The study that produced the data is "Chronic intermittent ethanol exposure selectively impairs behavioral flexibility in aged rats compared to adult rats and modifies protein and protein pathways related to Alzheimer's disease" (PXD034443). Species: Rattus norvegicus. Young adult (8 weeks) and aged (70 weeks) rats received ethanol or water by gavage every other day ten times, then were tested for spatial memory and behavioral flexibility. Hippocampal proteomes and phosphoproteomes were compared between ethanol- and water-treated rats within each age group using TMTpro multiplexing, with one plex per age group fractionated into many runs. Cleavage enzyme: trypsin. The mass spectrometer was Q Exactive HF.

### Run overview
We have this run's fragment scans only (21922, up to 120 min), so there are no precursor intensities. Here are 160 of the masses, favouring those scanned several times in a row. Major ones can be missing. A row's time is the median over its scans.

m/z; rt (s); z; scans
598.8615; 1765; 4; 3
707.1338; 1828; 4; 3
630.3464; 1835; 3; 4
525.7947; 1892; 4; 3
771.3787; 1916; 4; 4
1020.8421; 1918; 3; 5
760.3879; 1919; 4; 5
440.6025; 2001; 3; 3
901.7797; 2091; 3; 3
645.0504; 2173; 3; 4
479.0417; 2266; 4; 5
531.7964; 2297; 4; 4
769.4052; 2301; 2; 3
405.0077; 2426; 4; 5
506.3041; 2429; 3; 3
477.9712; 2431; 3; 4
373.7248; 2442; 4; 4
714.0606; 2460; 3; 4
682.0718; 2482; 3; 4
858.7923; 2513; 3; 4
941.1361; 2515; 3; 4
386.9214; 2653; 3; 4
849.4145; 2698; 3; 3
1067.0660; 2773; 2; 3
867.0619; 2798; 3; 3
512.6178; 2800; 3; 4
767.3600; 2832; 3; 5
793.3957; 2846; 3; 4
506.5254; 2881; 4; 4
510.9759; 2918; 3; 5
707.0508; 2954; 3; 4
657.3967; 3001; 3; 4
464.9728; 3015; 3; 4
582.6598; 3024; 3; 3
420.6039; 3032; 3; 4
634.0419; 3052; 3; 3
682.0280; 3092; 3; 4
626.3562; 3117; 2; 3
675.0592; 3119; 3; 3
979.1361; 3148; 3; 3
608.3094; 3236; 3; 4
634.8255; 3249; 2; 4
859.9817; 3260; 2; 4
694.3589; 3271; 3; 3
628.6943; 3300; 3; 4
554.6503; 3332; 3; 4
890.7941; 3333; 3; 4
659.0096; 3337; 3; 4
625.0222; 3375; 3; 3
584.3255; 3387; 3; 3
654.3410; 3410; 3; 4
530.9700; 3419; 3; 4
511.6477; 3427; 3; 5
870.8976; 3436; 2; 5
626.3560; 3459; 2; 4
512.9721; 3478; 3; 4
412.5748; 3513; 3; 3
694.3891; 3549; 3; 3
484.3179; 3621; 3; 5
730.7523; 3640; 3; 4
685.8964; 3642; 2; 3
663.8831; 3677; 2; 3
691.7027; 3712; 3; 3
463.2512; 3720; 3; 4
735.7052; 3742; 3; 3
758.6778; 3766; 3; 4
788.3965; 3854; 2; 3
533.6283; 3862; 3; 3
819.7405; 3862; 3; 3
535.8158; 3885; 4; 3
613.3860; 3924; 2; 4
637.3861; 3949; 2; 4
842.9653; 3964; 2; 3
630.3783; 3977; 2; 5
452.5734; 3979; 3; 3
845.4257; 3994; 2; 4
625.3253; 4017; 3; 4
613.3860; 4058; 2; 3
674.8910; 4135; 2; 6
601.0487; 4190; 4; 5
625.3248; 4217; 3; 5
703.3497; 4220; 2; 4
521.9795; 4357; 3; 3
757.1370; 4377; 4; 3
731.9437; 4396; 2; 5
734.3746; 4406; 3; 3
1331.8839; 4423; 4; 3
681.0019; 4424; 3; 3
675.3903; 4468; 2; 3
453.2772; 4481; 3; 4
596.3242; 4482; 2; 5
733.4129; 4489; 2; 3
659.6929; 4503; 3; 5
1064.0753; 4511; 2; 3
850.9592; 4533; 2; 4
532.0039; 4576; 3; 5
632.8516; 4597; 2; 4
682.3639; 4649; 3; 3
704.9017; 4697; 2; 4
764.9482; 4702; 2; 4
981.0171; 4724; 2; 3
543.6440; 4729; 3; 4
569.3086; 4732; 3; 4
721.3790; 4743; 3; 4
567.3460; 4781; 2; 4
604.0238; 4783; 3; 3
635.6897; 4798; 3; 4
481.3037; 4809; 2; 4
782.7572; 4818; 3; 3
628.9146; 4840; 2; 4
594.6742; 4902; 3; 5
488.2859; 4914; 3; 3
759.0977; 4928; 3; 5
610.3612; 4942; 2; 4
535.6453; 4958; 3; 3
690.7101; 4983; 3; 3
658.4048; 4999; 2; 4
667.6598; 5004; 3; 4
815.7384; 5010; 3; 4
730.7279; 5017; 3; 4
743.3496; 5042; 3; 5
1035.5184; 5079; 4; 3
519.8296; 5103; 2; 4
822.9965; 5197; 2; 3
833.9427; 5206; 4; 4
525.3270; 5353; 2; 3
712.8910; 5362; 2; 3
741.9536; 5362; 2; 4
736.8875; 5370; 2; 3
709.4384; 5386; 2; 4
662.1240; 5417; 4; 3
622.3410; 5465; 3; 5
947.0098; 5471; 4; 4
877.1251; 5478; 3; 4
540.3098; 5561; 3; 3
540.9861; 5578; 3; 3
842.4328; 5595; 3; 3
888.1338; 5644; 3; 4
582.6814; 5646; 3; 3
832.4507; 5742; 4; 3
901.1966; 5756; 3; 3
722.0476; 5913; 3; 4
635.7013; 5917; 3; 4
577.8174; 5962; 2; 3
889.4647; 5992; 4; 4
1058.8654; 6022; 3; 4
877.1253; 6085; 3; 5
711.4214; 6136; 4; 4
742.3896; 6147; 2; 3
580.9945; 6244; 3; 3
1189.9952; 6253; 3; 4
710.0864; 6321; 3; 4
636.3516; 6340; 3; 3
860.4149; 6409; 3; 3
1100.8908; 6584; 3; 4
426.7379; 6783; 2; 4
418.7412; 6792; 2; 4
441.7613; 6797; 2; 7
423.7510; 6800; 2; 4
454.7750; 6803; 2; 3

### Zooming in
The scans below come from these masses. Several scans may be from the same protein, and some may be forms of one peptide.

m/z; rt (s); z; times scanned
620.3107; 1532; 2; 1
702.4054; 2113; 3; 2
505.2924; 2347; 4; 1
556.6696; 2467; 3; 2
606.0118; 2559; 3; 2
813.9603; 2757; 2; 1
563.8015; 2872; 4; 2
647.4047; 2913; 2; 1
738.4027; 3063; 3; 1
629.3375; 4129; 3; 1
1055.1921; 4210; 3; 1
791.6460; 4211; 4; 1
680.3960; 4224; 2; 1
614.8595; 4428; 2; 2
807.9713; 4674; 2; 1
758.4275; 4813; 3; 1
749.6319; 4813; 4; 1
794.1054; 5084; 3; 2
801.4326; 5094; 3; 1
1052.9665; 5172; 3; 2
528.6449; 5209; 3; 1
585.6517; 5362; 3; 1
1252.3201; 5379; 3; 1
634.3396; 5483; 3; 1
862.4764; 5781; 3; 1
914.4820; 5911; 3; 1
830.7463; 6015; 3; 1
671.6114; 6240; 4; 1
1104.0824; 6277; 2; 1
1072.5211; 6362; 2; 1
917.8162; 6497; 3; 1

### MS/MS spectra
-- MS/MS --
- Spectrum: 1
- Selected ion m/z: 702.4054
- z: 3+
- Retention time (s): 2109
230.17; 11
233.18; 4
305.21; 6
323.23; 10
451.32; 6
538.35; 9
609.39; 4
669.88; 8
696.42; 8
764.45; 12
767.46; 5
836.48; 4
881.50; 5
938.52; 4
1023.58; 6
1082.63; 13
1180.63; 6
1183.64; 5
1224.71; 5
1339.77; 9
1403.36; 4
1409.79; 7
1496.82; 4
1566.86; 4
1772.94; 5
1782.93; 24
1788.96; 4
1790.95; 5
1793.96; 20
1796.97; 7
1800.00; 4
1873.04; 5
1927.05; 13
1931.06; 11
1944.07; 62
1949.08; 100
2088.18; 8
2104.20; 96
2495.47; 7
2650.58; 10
Leading candidate: [+304.2071]-ETK[+304.2071]N[+0.9840]AANASASK[+304.2071] (98%)
From: Microtubule-associated protein 1B (Map1b, P15205)
Peaks accounted for: [(451.32, "y1+"), (538.35, "y2+"), (609.39, "y3+"), (696.42, "y4+"), (767.46, "y5+"), (881.50, "y6+"), (1023.58, "y8+"), (836.48, "y11++"), (1082.63, "b4+"), (1224.71, "b6+"), (669.88, "b7++"), (1409.79, "b8+"), (1496.82, "b9+"), (305.21, "cleaved tag")]

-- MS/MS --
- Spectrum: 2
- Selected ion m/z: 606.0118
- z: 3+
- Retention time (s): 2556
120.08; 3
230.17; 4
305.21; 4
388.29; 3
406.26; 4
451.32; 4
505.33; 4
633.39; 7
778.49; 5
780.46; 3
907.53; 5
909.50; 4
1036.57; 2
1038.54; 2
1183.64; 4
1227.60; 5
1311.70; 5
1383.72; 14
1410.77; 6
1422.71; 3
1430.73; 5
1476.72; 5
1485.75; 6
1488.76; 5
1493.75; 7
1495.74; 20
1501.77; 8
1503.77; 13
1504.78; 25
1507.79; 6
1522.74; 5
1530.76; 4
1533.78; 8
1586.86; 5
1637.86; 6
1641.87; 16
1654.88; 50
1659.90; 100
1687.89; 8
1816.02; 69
Leading candidate: [+304.2071]-TVQFEENGRK[+304.2071] (90%)
From: T-complex protein 1 subunit gamma (Cct3, Q6P502)
Peaks accounted for: [(451.32, "y1+"), (778.49, "y4+"), (907.53, "y5+"), (1036.57, "y6+"), (1183.64, "y7+"), (1311.70, "y8+"), (1410.77, "y9+"), (406.26, "b1+"), (505.33, "b2+"), (633.39, "b3+"), (780.46, "b4+"), (909.50, "b5+"), (1038.54, "b6+"), (1816.02, "prec+"), (120.08, "immonium F"), (305.21, "cleaved tag")]

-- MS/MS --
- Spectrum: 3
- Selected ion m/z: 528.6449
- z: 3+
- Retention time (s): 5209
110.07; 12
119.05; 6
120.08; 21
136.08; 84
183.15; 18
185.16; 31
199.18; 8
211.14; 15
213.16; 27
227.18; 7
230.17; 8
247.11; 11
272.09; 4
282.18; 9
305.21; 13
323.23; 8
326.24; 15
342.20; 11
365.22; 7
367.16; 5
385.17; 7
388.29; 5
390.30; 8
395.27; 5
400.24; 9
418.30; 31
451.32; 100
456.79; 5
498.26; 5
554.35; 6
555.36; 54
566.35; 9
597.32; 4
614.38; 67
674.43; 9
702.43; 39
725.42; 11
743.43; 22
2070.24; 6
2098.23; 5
Leading candidate: IVLLDSSLEYK[+304.2071] (99%)
From: T-complex protein 1 subunit gamma (Cct3, Q6P502)
Peaks accounted for: [(451.32, "y1+"), (614.38, "y2+"), (743.43, "y3+"), (213.16, "b2+"), (326.24, "b3+"), (554.35, "b5+"), (725.42, "y3-H2O+"), (185.16, "a2+"), (199.18, "int(LL-CO)"), (227.18, "int(LL)"), (342.20, "int(LLD)"), (136.08, "immonium Y"), (305.21, "cleaved tag")]

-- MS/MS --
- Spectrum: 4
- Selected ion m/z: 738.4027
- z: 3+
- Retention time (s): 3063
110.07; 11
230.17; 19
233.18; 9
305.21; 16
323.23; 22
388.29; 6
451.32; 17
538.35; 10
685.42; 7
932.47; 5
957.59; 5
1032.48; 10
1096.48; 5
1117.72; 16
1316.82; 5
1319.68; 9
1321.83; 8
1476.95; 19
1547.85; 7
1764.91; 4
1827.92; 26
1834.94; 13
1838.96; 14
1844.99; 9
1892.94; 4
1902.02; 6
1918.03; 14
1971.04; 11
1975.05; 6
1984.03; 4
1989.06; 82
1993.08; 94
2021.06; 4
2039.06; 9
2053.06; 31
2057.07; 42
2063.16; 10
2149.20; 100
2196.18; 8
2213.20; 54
Leading candidate: [+304.2071]-PSSM[+15.9949]EEDK[+304.2071]FSK[+304.2071] (80%)
From: Microtubule-associated protein 1B (Map1b, P15205), if the peptide is right
Peaks accounted for: [(451.32, "y1+"), (538.35, "y2+"), (685.42, "y3+"), (1117.72, "y4+"), (1096.48, "b7+"), (1032.48, "b7-CH4SO+"), (2213.20, "prec+"), (305.21, "cleaved tag")]

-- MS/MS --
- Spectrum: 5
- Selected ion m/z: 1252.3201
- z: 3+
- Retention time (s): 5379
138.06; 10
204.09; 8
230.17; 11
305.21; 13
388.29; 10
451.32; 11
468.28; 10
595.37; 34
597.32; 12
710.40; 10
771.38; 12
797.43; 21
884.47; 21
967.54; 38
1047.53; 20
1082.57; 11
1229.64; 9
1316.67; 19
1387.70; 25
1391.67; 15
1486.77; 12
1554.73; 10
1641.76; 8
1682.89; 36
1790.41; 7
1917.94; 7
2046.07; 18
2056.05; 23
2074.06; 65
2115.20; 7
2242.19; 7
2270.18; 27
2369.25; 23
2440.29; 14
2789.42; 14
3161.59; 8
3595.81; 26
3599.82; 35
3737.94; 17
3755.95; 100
Leading candidate: [+304.2071]-YESSLYSQEYSK[+304.2071]PVVASFNGLSDGSK[+304.2071] (99%)
From: Microtubule-associated protein 1B (Map1b, P15205)
Peaks accounted for: [(451.32, "y1+"), (595.37, "y3+"), (710.40, "y4+"), (797.43, "y5+"), (967.54, "y7+"), (468.28, "b1+"), (597.32, "b2+"), (771.38, "b4+"), (884.47, "b5+"), (1047.53, "b6+"), (1391.67, "b9+"), (1554.73, "b10+"), (1641.76, "b11+"), (2074.06, "b12+"), (2270.18, "b14+"), (2369.25, "b15+"), (2440.29, "b16+"), (2056.05, "b12-H2O+"), (2046.07, "a12+"), (2242.19, "a14+"), (305.21, "cleaved tag")]

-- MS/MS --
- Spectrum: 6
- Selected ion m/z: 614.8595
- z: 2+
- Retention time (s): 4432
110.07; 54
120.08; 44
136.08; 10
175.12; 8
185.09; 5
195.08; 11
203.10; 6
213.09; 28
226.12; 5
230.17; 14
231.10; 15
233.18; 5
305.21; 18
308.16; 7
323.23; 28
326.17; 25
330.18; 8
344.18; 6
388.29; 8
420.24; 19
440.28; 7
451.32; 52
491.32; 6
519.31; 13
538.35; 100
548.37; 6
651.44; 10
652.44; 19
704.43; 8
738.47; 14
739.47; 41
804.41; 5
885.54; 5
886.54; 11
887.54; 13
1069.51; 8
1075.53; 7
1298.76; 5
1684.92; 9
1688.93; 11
Leading candidate: no confident match

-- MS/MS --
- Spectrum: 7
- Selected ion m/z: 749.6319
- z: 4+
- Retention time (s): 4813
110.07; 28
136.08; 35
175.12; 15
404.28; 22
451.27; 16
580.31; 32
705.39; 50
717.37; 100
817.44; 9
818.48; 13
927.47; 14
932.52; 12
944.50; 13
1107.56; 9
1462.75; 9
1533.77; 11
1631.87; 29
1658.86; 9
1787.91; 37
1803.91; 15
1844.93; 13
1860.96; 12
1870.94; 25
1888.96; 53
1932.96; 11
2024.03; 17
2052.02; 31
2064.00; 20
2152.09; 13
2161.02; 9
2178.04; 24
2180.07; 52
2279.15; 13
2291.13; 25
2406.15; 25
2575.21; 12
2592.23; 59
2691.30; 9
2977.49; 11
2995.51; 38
Leading candidate: [+304.2071]-VWDLNMENRPVETYQVHEYLR (99%)
From: Serine/threonine-protein phosphatase 2A 55 kDa regulatory subunit B alpha isoform (Ppp2r2a, P36876)
Peaks accounted for: [(175.12, "y1+"), (451.27, "y3+"), (580.31, "y4+"), (717.37, "y5+"), (944.50, "y7+"), (1107.56, "y8+"), (1533.77, "y12+"), (1803.91, "y14+"), (1932.96, "y15+"), (2064.00, "y16+"), (2178.04, "y17+"), (2291.13, "y18+"), (2406.15, "y19+"), (2592.23, "y20+"), (404.28, "b1+"), (705.39, "b3+"), (818.48, "b4+"), (932.52, "b5+"), (1462.75, "b9+"), (1658.86, "b11+"), (1787.91, "b12+"), (1888.96, "b13+"), (2052.02, "b14+"), (2180.07, "b15+"), (2279.15, "b16+"), (927.47, "y7-NH3+"), (2161.02, "y17-NH3+"), (2575.21, "y20-NH3+"), (1870.94, "b13-H2O+"), (2691.30, "b19-NH3+"), (1860.96, "a13+"), (2024.03, "a14+"), (2152.09, "a15+"), (2995.51, "prec+"), (110.07, "immonium H"), (136.08, "immonium Y")]

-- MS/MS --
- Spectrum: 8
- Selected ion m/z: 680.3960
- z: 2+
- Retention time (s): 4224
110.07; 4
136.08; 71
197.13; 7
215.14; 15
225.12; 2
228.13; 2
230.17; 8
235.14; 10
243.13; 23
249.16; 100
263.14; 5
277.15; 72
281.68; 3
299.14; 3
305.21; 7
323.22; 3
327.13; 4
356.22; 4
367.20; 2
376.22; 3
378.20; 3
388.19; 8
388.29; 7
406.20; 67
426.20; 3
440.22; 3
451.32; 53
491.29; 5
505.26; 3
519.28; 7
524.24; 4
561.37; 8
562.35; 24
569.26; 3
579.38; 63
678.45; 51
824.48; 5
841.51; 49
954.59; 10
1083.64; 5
Leading candidate: YIEIYVQK[+304.2071] (99%)
From: Clathrin heavy chain 1 (Cltc, P11442)
Peaks accounted for: [(451.32, "y1+"), (579.38, "y2+"), (678.45, "y3+"), (841.51, "y4+"), (954.59, "y5+"), (1083.64, "y6+"), (277.15, "b2+"), (406.20, "b3+"), (519.28, "b4+"), (561.37, "y2-H2O+"), (562.35, "y2-NH3+"), (824.48, "y4-NH3+"), (388.19, "b3-H2O+"), (249.16, "a2+"), (378.20, "a3+"), (491.29, "a4+"), (215.14, "int(IE-CO)"), (225.12, "int(IE-H2O)"), (228.13, "int(VQ)"), (235.14, "int(YV-CO)"), (243.13, "int(IE)"), (263.14, "int(YV)"), (356.22, "int(IEI)"), (376.22, "int(IYV)"), (505.26, "int(EIYV)"), (136.08, "immonium Y"), (305.21, "cleaved tag")]

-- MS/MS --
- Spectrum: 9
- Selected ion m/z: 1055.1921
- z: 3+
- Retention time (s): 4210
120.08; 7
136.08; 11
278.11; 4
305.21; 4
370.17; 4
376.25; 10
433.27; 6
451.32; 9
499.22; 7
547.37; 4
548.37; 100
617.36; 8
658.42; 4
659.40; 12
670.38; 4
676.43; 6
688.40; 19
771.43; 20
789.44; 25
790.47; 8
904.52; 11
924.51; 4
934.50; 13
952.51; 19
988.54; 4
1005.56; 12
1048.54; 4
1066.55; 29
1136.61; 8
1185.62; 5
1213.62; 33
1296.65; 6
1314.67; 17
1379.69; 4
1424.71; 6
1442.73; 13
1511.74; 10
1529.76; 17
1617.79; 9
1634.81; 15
Leading candidate: [+304.2071]-AGPSATYNFTQSPSANEMTNNQPK[+304.2071] (99%)
From: Melanoma-associated antigen D1 (Maged1, Q9ES73)
Peaks accounted for: [(451.32, "y1+"), (548.37, "y2+"), (676.43, "y3+"), (790.47, "y4+"), (904.52, "y5+"), (1005.56, "y6+"), (1136.61, "y7+"), (1379.69, "y9+"), (1634.81, "y12+"), (376.25, "b1+"), (433.27, "b2+"), (617.36, "b4+"), (688.40, "b5+"), (789.44, "b6+"), (952.51, "b7+"), (1066.55, "b8+"), (1213.62, "b9+"), (1314.67, "b10+"), (1442.73, "b11+"), (1529.76, "b12+"), (658.42, "y3-H2O+"), (659.40, "y3-NH3+"), (988.54, "y6-NH3+"), (1617.79, "y12-NH3+"), (670.38, "b5-H2O+"), (771.43, "b6-H2O+"), (934.50, "b7-H2O+"), (1048.54, "b8-H2O+"), (1296.65, "b10-H2O+"), (1424.71, "b11-H2O+"), (1511.74, "b12-H2O+"), (924.51, "a7+"), (1185.62, "a9+"), (278.11, "int(YN)"), (370.17, "int(PSAN)"), (499.22, "int(PSANE)"), (120.08, "immonium F"), (136.08, "immonium Y"), (305.21, "cleaved tag")]

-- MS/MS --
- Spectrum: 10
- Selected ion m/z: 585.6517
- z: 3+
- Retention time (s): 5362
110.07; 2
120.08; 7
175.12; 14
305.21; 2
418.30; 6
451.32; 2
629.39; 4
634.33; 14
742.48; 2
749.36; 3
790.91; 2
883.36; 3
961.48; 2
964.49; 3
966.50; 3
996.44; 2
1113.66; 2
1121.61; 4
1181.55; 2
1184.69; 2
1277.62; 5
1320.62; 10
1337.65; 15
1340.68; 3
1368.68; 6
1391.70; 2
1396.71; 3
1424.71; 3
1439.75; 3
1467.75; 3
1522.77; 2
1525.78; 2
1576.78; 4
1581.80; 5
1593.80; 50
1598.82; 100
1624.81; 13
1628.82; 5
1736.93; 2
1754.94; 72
Leading candidate: [+304.2071]-IPGGIIEDSC[+57.0215]VLR with a sodium ion in place of a proton (+21.982 Da); the site is not settled (90%)
From: T-complex protein 1 subunit gamma (Cct3, Q6P502)
Peaks accounted for: [(175.12, "y1+"), (634.33, "y5+"), (749.36, "y6+"), (1337.65, "y12+"), (418.30, "b1+"), (629.39, "b4+"), (742.48, "b5+"), (1121.61, "b8+"), (1368.68, "b10+"), (1467.75, "b11+"), (883.36, "y7-NH3+"), (996.44, "y8-NH3+"), (1320.62, "y12-NH3+"), (1340.68, "a10+"), (1439.75, "a11+"), (1754.94, "prec+"), (305.21, "cleaved tag")]

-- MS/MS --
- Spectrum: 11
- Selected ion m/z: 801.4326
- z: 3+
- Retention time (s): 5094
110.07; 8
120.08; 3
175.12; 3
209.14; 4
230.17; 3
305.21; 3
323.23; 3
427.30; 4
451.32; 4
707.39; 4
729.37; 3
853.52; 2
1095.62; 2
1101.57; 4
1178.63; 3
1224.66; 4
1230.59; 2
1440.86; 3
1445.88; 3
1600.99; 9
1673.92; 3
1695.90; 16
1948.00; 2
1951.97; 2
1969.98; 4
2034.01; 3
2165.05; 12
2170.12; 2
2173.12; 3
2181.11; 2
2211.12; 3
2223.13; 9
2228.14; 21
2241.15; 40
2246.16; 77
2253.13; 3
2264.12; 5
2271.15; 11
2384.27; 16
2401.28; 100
Leading candidate: no peptide assigned

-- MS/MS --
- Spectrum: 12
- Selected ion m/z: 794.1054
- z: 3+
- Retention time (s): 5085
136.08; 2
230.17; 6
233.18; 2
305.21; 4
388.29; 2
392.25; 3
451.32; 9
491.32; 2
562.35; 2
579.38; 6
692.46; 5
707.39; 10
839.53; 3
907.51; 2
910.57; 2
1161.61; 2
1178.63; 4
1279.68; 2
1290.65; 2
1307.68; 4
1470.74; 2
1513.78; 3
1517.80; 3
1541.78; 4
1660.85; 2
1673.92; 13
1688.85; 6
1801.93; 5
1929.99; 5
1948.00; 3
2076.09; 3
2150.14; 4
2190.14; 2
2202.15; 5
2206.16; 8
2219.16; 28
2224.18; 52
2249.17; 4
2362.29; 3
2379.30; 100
Leading candidate: [+304.2071]-SVTDSIRDEYAFLQK[+304.2071] (99%)
From: Dynamin-1-like protein (Dnm1l, O35303)
Peaks accounted for: [(451.32, "y1+"), (579.38, "y2+"), (692.46, "y3+"), (839.53, "y4+"), (910.57, "y5+"), (1673.92, "y11+"), (392.25, "b1+"), (491.32, "b2+"), (707.39, "b4+"), (907.51, "b6+"), (1178.63, "b8+"), (1307.68, "b9+"), (1470.74, "b10+"), (1541.78, "b11+"), (1688.85, "b12+"), (1801.93, "b13+"), (1929.99, "b14+"), (562.35, "y2-NH3+"), (1161.61, "b8-NH3+"), (1290.65, "b9-NH3+"), (1279.68, "a9+"), (1513.78, "a11+"), (1660.85, "a12+"), (136.08, "immonium Y"), (305.21, "cleaved tag")]

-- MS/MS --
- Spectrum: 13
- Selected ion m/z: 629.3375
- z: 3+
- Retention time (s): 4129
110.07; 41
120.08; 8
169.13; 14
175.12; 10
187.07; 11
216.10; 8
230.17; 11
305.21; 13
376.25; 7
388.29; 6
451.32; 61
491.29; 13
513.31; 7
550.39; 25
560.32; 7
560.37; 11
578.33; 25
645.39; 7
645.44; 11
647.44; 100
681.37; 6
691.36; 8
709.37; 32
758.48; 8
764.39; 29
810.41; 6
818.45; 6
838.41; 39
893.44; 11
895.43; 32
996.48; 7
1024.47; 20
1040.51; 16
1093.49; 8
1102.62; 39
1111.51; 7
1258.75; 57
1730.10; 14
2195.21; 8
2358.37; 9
Leading candidate: [+304.2071]-WSMEGESQPVK[+304.2071] (99%)
From: Clathrin heavy chain 1 (Cltc, P11442)
Peaks accounted for: [(451.32, "y1+"), (550.39, "y2+"), (647.44, "y3+"), (491.29, "b1+"), (578.33, "b2+"), (709.37, "b3+"), (838.41, "b4+"), (895.43, "b5+"), (1024.47, "b6+"), (1111.51, "b7+"), (758.48, "y4-NH3+"), (560.32, "b2-H2O+"), (691.36, "b3-H2O+"), (1093.49, "b7-H2O+"), (681.37, "a3+"), (810.41, "a4+"), (996.48, "a6+"), (187.07, "int(EG)"), (216.10, "int(SQ)"), (305.21, "cleaved tag")]

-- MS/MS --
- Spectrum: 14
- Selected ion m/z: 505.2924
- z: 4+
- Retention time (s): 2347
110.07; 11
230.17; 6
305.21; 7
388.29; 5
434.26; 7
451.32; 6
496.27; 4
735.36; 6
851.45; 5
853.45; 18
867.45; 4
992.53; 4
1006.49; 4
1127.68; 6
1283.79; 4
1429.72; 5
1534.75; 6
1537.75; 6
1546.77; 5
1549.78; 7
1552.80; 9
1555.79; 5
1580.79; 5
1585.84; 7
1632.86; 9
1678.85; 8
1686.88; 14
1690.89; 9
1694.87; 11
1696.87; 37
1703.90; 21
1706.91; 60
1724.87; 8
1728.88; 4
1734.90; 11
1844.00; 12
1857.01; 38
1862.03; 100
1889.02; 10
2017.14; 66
Leading candidate: [+304.2071]-EWDRDK[+304.2071]EK[+304.2071] (90%)
From: Eukaryotic translation initiation factor 3 subunit A (Eif3a, Q1JU68)
Peaks accounted for: [(451.32, "y1+"), (1127.68, "y4+"), (1283.79, "y5+"), (434.26, "b1+"), (735.36, "b3+"), (1006.49, "b5+"), (305.21, "cleaved tag")]

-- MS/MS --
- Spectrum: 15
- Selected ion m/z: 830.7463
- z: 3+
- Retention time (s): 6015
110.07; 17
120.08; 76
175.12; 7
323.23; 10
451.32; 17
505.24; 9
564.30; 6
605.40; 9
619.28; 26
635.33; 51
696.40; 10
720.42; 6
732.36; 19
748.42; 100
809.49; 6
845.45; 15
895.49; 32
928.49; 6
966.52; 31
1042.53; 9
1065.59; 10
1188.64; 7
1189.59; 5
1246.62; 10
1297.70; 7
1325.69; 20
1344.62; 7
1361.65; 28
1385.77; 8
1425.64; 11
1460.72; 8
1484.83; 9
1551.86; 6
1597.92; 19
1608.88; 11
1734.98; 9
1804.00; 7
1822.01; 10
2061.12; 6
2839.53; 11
Leading candidate: [+304.2071]-GDSALFAVN[+0.9840]GFNM[+15.9949]LINGGSER (85%); [+304.2071]-GDSALFAVNGFN[+0.9840]M[+15.9949]LINGGSER (10%)
Too few site-determining ions to place the modification firmly.
From: Microtubule-associated protein 1B (Map1b, P15205)
Peaks accounted for under the best match: [(175.12, "y1+"), (505.24, "y5+"), (619.28, "y6+"), (732.36, "y7+"), (845.45, "y8+"), (1425.64, "y13+"), (564.30, "b3+"), (635.33, "b4+"), (748.42, "b5+"), (895.49, "b6+"), (966.52, "b7+"), (1065.59, "b8+"), (928.49, "y9-CH4SO+"), (1042.53, "y10-CH4SO+"), (1189.59, "y11-CH4SO+"), (1246.62, "y12-CH4SO+"), (1361.65, "y13-CH4SO+"), (1460.72, "y14-CH4SO+"), (720.42, "a5+"), (120.08, "immonium F")]

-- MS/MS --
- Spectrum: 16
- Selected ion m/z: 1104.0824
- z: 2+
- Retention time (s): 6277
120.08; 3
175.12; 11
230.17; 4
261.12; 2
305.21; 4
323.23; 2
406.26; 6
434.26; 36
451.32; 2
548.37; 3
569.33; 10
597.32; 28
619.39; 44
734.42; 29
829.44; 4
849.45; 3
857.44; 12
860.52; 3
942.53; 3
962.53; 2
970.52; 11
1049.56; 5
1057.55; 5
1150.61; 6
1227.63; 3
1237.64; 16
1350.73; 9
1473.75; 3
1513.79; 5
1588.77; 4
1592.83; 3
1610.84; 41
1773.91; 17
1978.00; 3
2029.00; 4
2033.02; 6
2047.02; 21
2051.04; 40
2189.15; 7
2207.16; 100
Leading candidate: [+304.2071]-EYPYLSTSLDDAFLLR (99%)
From: Similar to 3110080A02Rik protein (Predicted) (Ttpal, A6JX39)
Peaks accounted for: [(175.12, "y1+"), (619.39, "y5+"), (734.42, "y6+"), (849.45, "y7+"), (962.53, "y8+"), (1049.56, "y9+"), (1150.61, "y10+"), (1237.64, "y11+"), (1350.73, "y12+"), (1513.79, "y13+"), (1610.84, "y14+"), (1773.91, "y15+"), (434.26, "b1+"), (597.32, "b2+"), (857.44, "b4+"), (970.52, "b5+"), (1057.55, "b6+"), (1473.75, "b10+"), (1588.77, "b11+"), (1592.83, "y14-H2O+"), (1227.63, "b8-H2O+"), (406.26, "a1+"), (569.33, "a2+"), (829.44, "a4+"), (942.53, "a5+"), (2207.16, "prec+"), (261.12, "int(YP)"), (120.08, "immonium F"), (305.21, "cleaved tag")]

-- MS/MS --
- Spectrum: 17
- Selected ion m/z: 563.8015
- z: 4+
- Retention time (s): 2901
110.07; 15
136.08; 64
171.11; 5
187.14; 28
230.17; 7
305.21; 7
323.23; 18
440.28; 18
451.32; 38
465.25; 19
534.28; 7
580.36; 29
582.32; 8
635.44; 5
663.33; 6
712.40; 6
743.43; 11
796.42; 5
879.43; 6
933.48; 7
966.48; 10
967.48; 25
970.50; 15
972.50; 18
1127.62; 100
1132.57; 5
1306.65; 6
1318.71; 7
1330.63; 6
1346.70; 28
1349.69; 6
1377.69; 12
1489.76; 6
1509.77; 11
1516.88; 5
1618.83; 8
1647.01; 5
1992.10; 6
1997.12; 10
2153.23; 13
Leading candidate: [+304.2071]-TIQAHDVGGYYYEK[+304.2071] (90%)
From: Microtubule-associated protein 1B (Map1b, P15205)
Peaks accounted for: [(451.32, "y1+"), (580.36, "y2+"), (743.43, "y3+"), (1346.70, "b10+"), (1509.77, "b11+"), (1318.71, "a10+"), (110.07, "immonium H"), (136.08, "immonium Y"), (305.21, "cleaved tag")]

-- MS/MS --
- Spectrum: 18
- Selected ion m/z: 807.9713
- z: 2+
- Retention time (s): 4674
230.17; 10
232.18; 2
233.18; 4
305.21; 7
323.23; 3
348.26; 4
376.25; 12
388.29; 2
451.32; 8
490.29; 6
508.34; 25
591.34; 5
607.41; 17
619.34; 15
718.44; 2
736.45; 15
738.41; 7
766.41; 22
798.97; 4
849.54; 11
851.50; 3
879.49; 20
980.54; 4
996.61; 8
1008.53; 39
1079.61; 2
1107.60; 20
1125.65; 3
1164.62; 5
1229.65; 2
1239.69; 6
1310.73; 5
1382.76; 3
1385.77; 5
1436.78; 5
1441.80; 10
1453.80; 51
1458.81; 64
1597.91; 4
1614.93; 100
Leading candidate: [+304.2071]-ANEFLEVGK[+304.2071] (99%)
From: Eukaryotic translation initiation factor 3 subunit A (Eif3a, Q1JU68)
Peaks accounted for: [(451.32, "y1+"), (508.34, "y2+"), (607.41, "y3+"), (736.45, "y4+"), (849.54, "y5+"), (996.61, "y6+"), (1125.65, "y7+"), (1239.69, "y8+"), (376.25, "b1+"), (490.29, "b2+"), (619.34, "b3+"), (766.41, "b4+"), (879.49, "b5+"), (1008.53, "b6+"), (1107.60, "b7+"), (1164.62, "b8+"), (718.44, "y4-H2O+"), (348.26, "a1+"), (591.34, "a3+"), (738.41, "a4+"), (851.50, "a5+"), (980.54, "a6+"), (1079.61, "a7+"), (798.97, "prec-H2O++"), (1614.93, "prec+"), (305.21, "cleaved tag")]

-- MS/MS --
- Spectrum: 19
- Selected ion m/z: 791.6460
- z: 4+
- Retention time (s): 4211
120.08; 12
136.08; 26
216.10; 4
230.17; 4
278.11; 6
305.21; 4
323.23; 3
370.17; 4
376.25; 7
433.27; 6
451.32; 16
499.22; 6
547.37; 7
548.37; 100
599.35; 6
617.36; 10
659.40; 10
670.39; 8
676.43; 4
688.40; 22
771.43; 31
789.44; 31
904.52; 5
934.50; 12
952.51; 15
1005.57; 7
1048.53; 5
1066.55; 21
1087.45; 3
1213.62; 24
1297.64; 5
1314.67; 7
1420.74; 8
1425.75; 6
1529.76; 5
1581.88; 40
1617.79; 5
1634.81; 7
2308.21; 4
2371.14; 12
Same neutral mass as scan 9, in a different charge state and at about the same time. Recurring here: scan 9's b10+, b12+, y1+, y2+, y3+, y5+, y6+ and y12+.
Leading candidate: [+304.2071]-AGPSATYNFTQSPSANEMTNNQPK[+304.2071] (99%)
From: Melanoma-associated antigen D1 (Maged1, Q9ES73)
Peaks accounted for: [(451.32, "y1+"), (548.37, "y2+"), (676.43, "y3+"), (904.52, "y5+"), (1005.57, "y6+"), (1634.81, "y12+"), (376.25, "b1+"), (433.27, "b2+"), (617.36, "b4+"), (688.40, "b5+"), (789.44, "b6+"), (952.51, "b7+"), (1066.55, "b8+"), (1213.62, "b9+"), (1314.67, "b10+"), (1529.76, "b12+"), (659.40, "y3-NH3+"), (1617.79, "y12-NH3+"), (599.35, "b4-H2O+"), (670.39, "b5-H2O+"), (771.43, "b6-H2O+"), (934.50, "b7-H2O+"), (1048.53, "b8-H2O+"), (1297.64, "b10-NH3+"), (216.10, "int(QS)"), (278.11, "int(YN)"), (370.17, "int(PSAN)"), (499.22, "int(PSANE)"), (120.08, "immonium F"), (136.08, "immonium Y"), (305.21, "cleaved tag")]

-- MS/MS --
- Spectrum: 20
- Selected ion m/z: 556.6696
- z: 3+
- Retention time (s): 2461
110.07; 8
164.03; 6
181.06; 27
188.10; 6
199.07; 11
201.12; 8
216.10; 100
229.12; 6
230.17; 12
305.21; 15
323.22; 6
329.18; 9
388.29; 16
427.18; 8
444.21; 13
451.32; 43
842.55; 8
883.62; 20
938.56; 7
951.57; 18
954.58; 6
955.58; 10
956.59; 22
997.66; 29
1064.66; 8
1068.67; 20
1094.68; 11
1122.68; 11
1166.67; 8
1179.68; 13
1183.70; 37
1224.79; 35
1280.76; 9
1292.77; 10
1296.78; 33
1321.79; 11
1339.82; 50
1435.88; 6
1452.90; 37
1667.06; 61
Leading candidate: SQLDINNK[+304.2071]K[+304.2071] (99%)
From: Dynamin-1-like protein (Dnm1l, O35303)
Peaks accounted for: [(451.32, "y1+"), (883.62, "y2+"), (997.66, "y3+"), (1224.79, "y5+"), (1339.82, "y6+"), (1452.90, "y7+"), (216.10, "b2+"), (329.18, "b3+"), (444.21, "b4+"), (1094.68, "y4-NH3+"), (1435.88, "y7-NH3+"), (199.07, "b2-NH3+"), (427.18, "b4-NH3+"), (188.10, "a2+"), (201.12, "int(LD-CO)"), (229.12, "int(LD)"), (305.21, "cleaved tag")]

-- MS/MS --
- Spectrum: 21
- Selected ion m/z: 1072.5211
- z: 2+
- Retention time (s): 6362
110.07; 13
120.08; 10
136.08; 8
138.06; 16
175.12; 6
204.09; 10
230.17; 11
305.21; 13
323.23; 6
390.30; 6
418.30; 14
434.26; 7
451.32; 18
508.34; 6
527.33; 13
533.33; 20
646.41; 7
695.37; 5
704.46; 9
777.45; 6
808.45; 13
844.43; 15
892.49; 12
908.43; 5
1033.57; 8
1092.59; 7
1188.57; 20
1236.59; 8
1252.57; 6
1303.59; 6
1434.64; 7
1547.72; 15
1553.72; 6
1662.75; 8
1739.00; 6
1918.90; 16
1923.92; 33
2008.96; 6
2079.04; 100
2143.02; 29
Leading candidate: [+304.2071]-LDLMDAGTDAMDVLM[+15.9949]GR (95%)
From: Dynamin-1-like protein (Dnm1l, O35303)
Peaks accounted for: [(175.12, "y1+"), (908.43, "y8+"), (1252.57, "y12+"), (418.30, "b1+"), (533.33, "b2+"), (646.41, "b3+"), (777.45, "b4+"), (892.49, "b5+"), (1553.72, "b12+"), (527.33, "y5-CH4SO+"), (844.43, "y8-CH4SO+"), (1188.57, "y12-CH4SO+"), (1303.59, "y13-CH4SO+"), (1434.64, "y14-CH4SO+"), (1547.72, "y15-CH4SO+"), (1662.75, "y16-CH4SO+"), (390.30, "a1+"), (305.21, "cleaved tag")]

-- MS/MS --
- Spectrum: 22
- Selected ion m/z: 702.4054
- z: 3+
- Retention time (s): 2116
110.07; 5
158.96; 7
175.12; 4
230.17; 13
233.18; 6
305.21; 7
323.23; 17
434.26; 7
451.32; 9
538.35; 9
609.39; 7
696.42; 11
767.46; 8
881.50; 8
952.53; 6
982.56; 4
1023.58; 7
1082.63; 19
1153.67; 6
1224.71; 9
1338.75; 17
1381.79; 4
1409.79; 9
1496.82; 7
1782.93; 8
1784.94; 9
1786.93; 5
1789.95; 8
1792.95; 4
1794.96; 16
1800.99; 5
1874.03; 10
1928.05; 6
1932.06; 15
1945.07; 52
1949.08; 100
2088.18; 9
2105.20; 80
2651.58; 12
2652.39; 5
Same precursor as scan 1 and at about the same time. Shared peaks include scan 1's b9+, y1+, y2+, y3+, y4+, y5+, y6+ and y8+.
Leading candidate: [+304.2071]-ETK[+304.2071]N[+0.9840]AANASASK[+304.2071] (98%)
From: Microtubule-associated protein 1B (Map1b, P15205)
Peaks accounted for: [(451.32, "y1+"), (538.35, "y2+"), (609.39, "y3+"), (696.42, "y4+"), (767.46, "y5+"), (881.50, "y6+"), (952.53, "y7+"), (1023.58, "y8+"), (434.26, "b1+"), (1082.63, "b4+"), (1153.67, "b5+"), (1224.71, "b6+"), (1338.75, "b7+"), (1409.79, "b8+"), (1496.82, "b9+"), (1381.79, "a8+"), (2105.20, "prec+"), (305.21, "cleaved tag")]

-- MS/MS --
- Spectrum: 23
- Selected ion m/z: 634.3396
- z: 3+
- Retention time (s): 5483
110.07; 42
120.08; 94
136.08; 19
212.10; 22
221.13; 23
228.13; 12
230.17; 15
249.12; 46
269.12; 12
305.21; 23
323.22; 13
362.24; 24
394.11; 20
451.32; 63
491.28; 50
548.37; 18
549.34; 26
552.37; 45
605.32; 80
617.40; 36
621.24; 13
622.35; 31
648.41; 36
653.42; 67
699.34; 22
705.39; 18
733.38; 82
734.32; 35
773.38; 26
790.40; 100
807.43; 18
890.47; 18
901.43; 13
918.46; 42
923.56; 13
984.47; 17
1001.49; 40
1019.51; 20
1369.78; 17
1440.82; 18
Leading candidate: DMM[+15.9949]LNIINSSITTK[+304.2071] (55%); DM[+15.9949]MLNIINSSITTK[+304.2071] (35%)
Too few site-determining ions to place the modification firmly.
From: T-complex protein 1 subunit gamma (Cct3, Q6P502)
Peaks accounted for under the best match: [(451.32, "y1+"), (552.37, "y2+"), (653.42, "y3+"), (394.11, "b3+"), (621.24, "b5+"), (734.32, "b6+"), (305.21, "cleaved tag")]

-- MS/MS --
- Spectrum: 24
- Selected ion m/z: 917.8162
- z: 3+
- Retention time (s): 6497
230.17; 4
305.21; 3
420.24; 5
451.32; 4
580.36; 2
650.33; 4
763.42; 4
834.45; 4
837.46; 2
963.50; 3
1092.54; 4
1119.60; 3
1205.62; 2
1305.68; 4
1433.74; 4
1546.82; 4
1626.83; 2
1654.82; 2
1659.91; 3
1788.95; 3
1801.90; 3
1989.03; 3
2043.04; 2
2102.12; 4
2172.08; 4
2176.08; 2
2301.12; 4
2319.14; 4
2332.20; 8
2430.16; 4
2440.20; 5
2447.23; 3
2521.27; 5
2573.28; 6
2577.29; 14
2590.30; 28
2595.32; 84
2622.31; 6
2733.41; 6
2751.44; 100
Leading candidate: none found

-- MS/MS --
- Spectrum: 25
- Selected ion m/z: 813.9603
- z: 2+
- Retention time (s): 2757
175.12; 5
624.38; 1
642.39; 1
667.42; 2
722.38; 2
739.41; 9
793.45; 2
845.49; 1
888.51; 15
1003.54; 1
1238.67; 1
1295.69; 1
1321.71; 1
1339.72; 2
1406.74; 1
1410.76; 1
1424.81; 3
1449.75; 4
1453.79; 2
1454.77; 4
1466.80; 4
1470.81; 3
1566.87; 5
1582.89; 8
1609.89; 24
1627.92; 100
Leading candidate: [+304.2071]-YRDPTTVTTLR (99%)
From: Serine/threonine-protein phosphatase 2A 55 kDa regulatory subunit B alpha isoform (Ppp2r2a, P36876)
Peaks accounted for: [(175.12, "y1+"), (888.51, "y8+"), (1003.54, "y9+"), (624.38, "b2+"), (739.41, "b3+"), (1238.67, "b8+"), (1339.72, "b9+"), (722.38, "b3-NH3+"), (1321.71, "b9-H2O+")]

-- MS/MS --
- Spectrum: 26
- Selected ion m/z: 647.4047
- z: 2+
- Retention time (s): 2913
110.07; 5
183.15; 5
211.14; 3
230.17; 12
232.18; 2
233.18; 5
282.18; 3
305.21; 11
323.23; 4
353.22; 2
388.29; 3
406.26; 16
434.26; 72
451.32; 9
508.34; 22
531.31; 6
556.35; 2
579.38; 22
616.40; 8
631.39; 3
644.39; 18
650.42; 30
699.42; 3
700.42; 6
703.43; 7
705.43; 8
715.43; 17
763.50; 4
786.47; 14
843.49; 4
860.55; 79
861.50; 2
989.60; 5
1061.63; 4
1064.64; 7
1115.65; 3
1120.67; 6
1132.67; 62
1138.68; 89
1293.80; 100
Leading candidate: [+304.2071]-EPIAAGK[+304.2071] (70%); [+304.2071]-EPLAAGK[+304.2071] (25%)
Leucine and isoleucine cannot be told apart here.
From: Microtubule-associated protein 1B (Map1b, P15205) (or a close relative)
Peaks accounted for under the best match: [(451.32, "y1+"), (508.34, "y2+"), (579.38, "y3+"), (650.42, "y4+"), (763.50, "y5+"), (860.55, "y6+"), (434.26, "b1+"), (531.31, "b2+"), (644.39, "b3+"), (715.43, "b4+"), (786.47, "b5+"), (843.49, "b6+"), (406.26, "a1+"), (616.40, "a3+"), (1293.80, "prec+"), (183.15, "int(PI-CO)"), (211.14, "int(PI)"), (282.18, "int(PIA)"), (353.22, "int(PIAA)"), (305.21, "cleaved tag")]

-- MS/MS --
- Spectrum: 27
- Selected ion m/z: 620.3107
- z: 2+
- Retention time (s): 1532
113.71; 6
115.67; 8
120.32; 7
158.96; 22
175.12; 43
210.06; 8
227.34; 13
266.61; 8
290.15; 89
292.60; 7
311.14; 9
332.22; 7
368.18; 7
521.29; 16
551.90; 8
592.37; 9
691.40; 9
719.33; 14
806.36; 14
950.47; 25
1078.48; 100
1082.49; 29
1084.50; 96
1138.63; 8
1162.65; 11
Leading candidate: [+304.2071]-ESVASGDDR (99%)
From: Microtubule-associated protein 1B (Map1b, P15205)
Peaks accounted for: [(175.12, "y1+"), (290.15, "y2+"), (719.33, "y7+"), (806.36, "y8+"), (521.29, "b2+"), (691.40, "b4+"), (950.47, "b7+"), (592.37, "a3+")]

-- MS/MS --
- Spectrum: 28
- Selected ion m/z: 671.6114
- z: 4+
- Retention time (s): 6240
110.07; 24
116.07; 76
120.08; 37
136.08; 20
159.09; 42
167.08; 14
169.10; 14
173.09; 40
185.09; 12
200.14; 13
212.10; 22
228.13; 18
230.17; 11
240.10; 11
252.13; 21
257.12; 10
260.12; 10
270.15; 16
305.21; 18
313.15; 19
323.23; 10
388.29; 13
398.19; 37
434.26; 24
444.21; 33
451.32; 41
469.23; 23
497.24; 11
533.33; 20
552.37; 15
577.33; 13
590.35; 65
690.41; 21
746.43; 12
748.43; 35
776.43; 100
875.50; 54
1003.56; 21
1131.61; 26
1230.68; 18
Leading candidate: [+304.2071]-EVGWVQQVPNTTTLPATLPSSGP (99%)
From: Cytoglobin (Cygb, Q921A4)
Peaks accounted for: [(116.07, "y1+"), (173.09, "y2+"), (260.12, "y3+"), (444.21, "y5+"), (434.26, "b1+"), (533.33, "b2+"), (590.35, "b3+"), (776.43, "b4+"), (875.50, "b5+"), (1003.56, "b6+"), (1131.61, "b7+"), (1230.68, "b8+"), (748.43, "a4+"), (167.08, "int(PS-H2O)"), (169.10, "int(PA)"), (185.09, "int(PS)"), (200.14, "int(VQ-CO)"), (212.10, "int(PN)"), (228.13, "int(VQ)"), (252.13, "int(PAT-H2O)"), (257.12, "int(QQ)"), (270.15, "int(PAT)"), (313.15, "int(PNT)"), (159.09, "immonium W"), (305.21, "cleaved tag")]

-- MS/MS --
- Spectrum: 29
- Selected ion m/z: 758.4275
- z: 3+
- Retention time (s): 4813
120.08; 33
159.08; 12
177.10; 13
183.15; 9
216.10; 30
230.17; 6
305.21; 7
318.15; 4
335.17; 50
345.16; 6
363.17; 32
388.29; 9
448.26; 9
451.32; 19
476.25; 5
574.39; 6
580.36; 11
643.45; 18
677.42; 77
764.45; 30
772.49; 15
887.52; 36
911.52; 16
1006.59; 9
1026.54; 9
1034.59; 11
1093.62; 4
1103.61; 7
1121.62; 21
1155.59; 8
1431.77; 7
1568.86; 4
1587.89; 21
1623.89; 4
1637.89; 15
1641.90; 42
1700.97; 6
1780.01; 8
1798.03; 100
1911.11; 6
Leading candidate: SAGFIPIK[+304.2071]EDFSPEK[+304.2071] (99%)
From: Microtubule-associated protein 1B (Map1b, P15205)
Peaks accounted for: [(451.32, "y1+"), (580.36, "y2+"), (677.42, "y3+"), (764.45, "y4+"), (911.52, "y5+"), (1026.54, "y6+"), (1155.59, "y7+"), (1587.89, "y8+"), (1700.97, "y9+"), (1798.03, "y10+"), (1911.11, "y11+"), (1093.62, "y14++"), (159.08, "b2+"), (216.10, "b3+"), (363.17, "b4+"), (476.25, "b5+"), (1780.01, "y10-H2O+"), (345.16, "b4-H2O+"), (335.17, "a4+"), (448.26, "a5+"), (643.45, "int(PIK[+304.2071])"), (772.49, "int(PIK[+304.2071]E)"), (887.52, "int(PIK[+304.2071]ED)"), (1034.59, "int(PIK[+304.2071]EDF)"), (120.08, "immonium F"), (305.21, "cleaved tag")]

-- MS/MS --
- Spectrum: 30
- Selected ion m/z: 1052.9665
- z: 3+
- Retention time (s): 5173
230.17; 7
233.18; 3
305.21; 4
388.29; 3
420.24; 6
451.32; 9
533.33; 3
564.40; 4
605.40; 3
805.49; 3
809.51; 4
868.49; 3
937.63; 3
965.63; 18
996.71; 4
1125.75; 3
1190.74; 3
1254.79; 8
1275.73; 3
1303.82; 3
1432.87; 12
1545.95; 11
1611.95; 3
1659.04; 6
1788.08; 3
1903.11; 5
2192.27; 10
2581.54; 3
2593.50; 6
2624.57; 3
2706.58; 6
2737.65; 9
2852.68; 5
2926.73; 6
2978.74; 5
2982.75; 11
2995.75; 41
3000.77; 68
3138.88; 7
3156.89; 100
Leading candidate: [+304.2071]-DIK[+304.2071]PQLELIEDEEK[+304.2071]LK[+304.2071] (99%)
From: Microtubule-associated protein 1B (Map1b, P15205)
Peaks accounted for: [(451.32, "y1+"), (564.40, "y2+"), (996.71, "y3+"), (1125.75, "y4+"), (1254.79, "y5+"), (1611.95, "y8+"), (2192.27, "y13+"), (2624.57, "y14+"), (2737.65, "y15+"), (420.24, "b1+"), (533.33, "b2+"), (965.63, "b3+"), (1190.74, "b5+"), (1303.82, "b6+"), (1432.87, "b7+"), (1545.95, "b8+"), (1659.04, "b9+"), (1788.08, "b10+"), (1903.11, "b11+"), (2593.50, "b14+"), (2706.58, "b15+"), (937.63, "a3+"), (3156.89, "prec+"), (305.21, "cleaved tag")]

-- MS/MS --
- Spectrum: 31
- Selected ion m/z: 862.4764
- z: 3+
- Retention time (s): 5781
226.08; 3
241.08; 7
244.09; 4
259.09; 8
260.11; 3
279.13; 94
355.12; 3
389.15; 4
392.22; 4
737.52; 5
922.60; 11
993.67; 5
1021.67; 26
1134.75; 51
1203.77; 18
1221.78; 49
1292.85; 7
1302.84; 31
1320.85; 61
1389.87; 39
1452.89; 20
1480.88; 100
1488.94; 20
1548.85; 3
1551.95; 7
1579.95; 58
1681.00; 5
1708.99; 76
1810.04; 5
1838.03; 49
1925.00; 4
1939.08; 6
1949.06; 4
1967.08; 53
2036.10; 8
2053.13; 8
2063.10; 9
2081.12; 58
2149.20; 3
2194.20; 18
Leading candidate: [+304.2071]-K[+304.2071]GQVLSVC[+57.0215]VEEENIIPY (99%)
From: Clathrin heavy chain 1 (Cltc, P11442)
Peaks accounted for: [(279.13, "y2+"), (392.22, "y3+"), (737.52, "b1+"), (922.60, "b3+"), (1021.67, "b4+"), (1134.75, "b5+"), (1221.78, "b6+"), (1320.85, "b7+"), (1480.88, "b8+"), (1579.95, "b9+"), (1708.99, "b10+"), (1838.03, "b11+"), (1967.08, "b12+"), (2081.12, "b13+"), (2194.20, "b14+"), (1203.77, "b6-H2O+"), (1302.84, "b7-H2O+"), (1949.06, "b12-H2O+"), (2063.10, "b13-H2O+"), (993.67, "a4+"), (1292.85, "a7+"), (1452.89, "a8+"), (1551.95, "a9+"), (1681.00, "a10+"), (1810.04, "a11+"), (1939.08, "a12+"), (2053.13, "a13+"), (226.08, "int(EN-H2O)"), (241.08, "int(EE-H2O)"), (244.09, "int(EN)"), (259.09, "int(EE)"), (260.11, "int(VC[+57.0215])"), (389.15, "int(C[+57.0215]VE)")]

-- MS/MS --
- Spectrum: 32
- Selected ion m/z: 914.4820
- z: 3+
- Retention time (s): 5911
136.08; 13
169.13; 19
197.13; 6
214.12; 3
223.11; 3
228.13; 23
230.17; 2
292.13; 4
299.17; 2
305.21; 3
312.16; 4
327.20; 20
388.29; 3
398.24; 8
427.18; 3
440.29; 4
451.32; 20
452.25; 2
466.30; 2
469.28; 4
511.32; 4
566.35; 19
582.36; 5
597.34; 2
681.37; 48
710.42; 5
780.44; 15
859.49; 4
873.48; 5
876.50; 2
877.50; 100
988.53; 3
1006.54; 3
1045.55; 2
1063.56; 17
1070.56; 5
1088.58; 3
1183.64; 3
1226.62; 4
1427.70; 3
Leading candidate: INVLAAQYQSLLNSYGEPVDDK[+304.2071] (99%)
From: Dynamin-1-like protein (Dnm1l, O35303)
Peaks accounted for: [(451.32, "y1+"), (566.35, "y2+"), (681.37, "y3+"), (780.44, "y4+"), (877.50, "y5+"), (1006.54, "y6+"), (1063.56, "y7+"), (1226.62, "y8+"), (1427.70, "y10+"), (228.13, "b2+"), (327.20, "b3+"), (440.29, "b4+"), (511.32, "b5+"), (582.36, "b6+"), (710.42, "b7+"), (873.48, "b8+"), (1088.58, "b10+"), (859.49, "y5-H2O+"), (988.53, "y6-H2O+"), (1045.55, "y7-H2O+"), (1070.56, "b10-H2O+"), (1183.64, "b11-H2O+"), (169.13, "int(PV-CO)"), (197.13, "int(PV)"), (214.12, "int(NV)"), (292.13, "int(QY)"), (312.16, "int(PVD)"), (398.24, "int(NVLA)"), (427.18, "int(PVDD)"), (136.08, "immonium Y"), (305.21, "cleaved tag")]

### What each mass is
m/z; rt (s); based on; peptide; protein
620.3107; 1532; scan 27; [+304.2071]-ESVASGDDR; Map1b
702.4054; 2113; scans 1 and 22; [+304.2071]-ETK[+304.2071]N[+0.9840]AANASASK[+304.2071]; Map1b
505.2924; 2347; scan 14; [+304.2071]-EWDRDK[+304.2071]EK[+304.2071]; Eif3a
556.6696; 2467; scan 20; SQLDINNK[+304.2071]K[+304.2071]; Dnm1l
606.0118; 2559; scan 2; [+304.2071]-TVQFEENGRK[+304.2071]; Cct3
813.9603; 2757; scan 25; [+304.2071]-YRDPTTVTTLR; Ppp2r2a
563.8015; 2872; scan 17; [+304.2071]-TIQAHDVGGYYYEK[+304.2071]; Map1b
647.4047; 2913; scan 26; [+304.2071]-EPIAAGK[+304.2071] (I or L uncertain); Map1b (or a close relative)
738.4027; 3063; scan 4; [+304.2071]-PSSM[+15.9949]EEDK[+304.2071]FSK[+304.2071] (uncertain); Map1b, if the peptide is right
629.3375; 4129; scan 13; [+304.2071]-WSMEGESQPVK[+304.2071]; Cltc
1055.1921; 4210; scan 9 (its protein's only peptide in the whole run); [+304.2071]-AGPSATYNFTQSPSANEMTNNQPK[+304.2071]; Maged1 (rests on one peptide)
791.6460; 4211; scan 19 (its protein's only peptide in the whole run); [+304.2071]-AGPSATYNFTQSPSANEMTNNQPK[+304.2071]; Maged1 (rests on one peptide)
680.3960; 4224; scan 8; YIEIYVQK[+304.2071]; Cltc
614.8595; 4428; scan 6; not assigned; -
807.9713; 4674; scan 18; [+304.2071]-ANEFLEVGK[+304.2071]; Eif3a
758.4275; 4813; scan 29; SAGFIPIK[+304.2071]EDFSPEK[+304.2071]; Map1b
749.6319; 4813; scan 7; [+304.2071]-VWDLNMENRPVETYQVHEYLR; Ppp2r2a
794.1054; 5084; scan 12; [+304.2071]-SVTDSIRDEYAFLQK[+304.2071]; Dnm1l
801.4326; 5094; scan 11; not assigned; -
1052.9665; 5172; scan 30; [+304.2071]-DIK[+304.2071]PQLELIEDEEK[+304.2071]LK[+304.2071]; Map1b
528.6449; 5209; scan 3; IVLLDSSLEYK[+304.2071]; Cct3
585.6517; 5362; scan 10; [+304.2071]-IPGGIIEDSC[+57.0215]VLR with a sodium ion in place of a proton (+21.982 Da) (unlocalised); Cct3
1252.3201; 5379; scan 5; [+304.2071]-YESSLYSQEYSK[+304.2071]PVVASFNGLSDGSK[+304.2071]; Map1b
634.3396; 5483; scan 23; DMM[+15.9949]LNIINSSITTK[+304.2071] (site uncertain); Cct3
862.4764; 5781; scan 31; [+304.2071]-K[+304.2071]GQVLSVC[+57.0215]VEEENIIPY; Cltc
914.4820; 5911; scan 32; INVLAAQYQSLLNSYGEPVDDK[+304.2071]; Dnm1l
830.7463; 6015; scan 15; [+304.2071]-GDSALFAVN[+0.9840]GFNM[+15.9949]LINGGSER (site uncertain); Map1b
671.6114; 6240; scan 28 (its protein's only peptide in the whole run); [+304.2071]-EVGWVQQVPNTTTLPATLPSSGP; Cygb (rests on one peptide)
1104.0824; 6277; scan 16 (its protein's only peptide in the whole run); [+304.2071]-EYPYLSTSLDDAFLLR; Ttpal (rests on one peptide)
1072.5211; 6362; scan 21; [+304.2071]-LDLMDAGTDAMDVLM[+15.9949]GR; Dnm1l
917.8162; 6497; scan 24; not assigned; -

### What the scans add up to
- Scans 1, 5, 15, 17, 22, 26, 27, 29 and 30: 8 peptides of Microtubule-associated protein 1B (Map1b, P15205). These scans cover residues 270-290, 766-772, 846-861, 984-992, 1159-1184, 1454-1468, 1888-1901 and 2312-2323 of its 2461 residues. 1 of the peptides could also come from a close relative. Scan 4 may belong here too.
- Scans 2, 3, 10 and 23: 4 peptides of T-complex protein 1 subunit gamma (Cct3, Q6P502). These scans cover residues 150-163, 182-191, 204-216 and 238-248 of its 545 residues.
- Scans 7 and 25: 2 peptides of Serine/threonine-protein phosphatase 2A 55 kDa regulatory subunit B alpha isoform (Ppp2r2a, P36876). These scans cover residues 143-153 and 310-330 of its 447 residues.
- Scans 8, 13 and 31: 3 peptides of Clathrin heavy chain 1 (Cltc, P11442). These scans cover residues 130-140, 321-337 and 799-806 of its 1675 residues.
- Scans 12, 20, 21 and 32: 4 peptides of Dynamin-1-like protein (Dnm1l, O35303). These scans cover residues 230-246, 261-284 and 321-342 of its 755 residues.
- Scans 14 and 18: 2 peptides of Eukaryotic translation initiation factor 3 subunit A (Eif3a, Q1JU68). These scans cover residues 15-23 and 1173-1180 of its 1354 residues.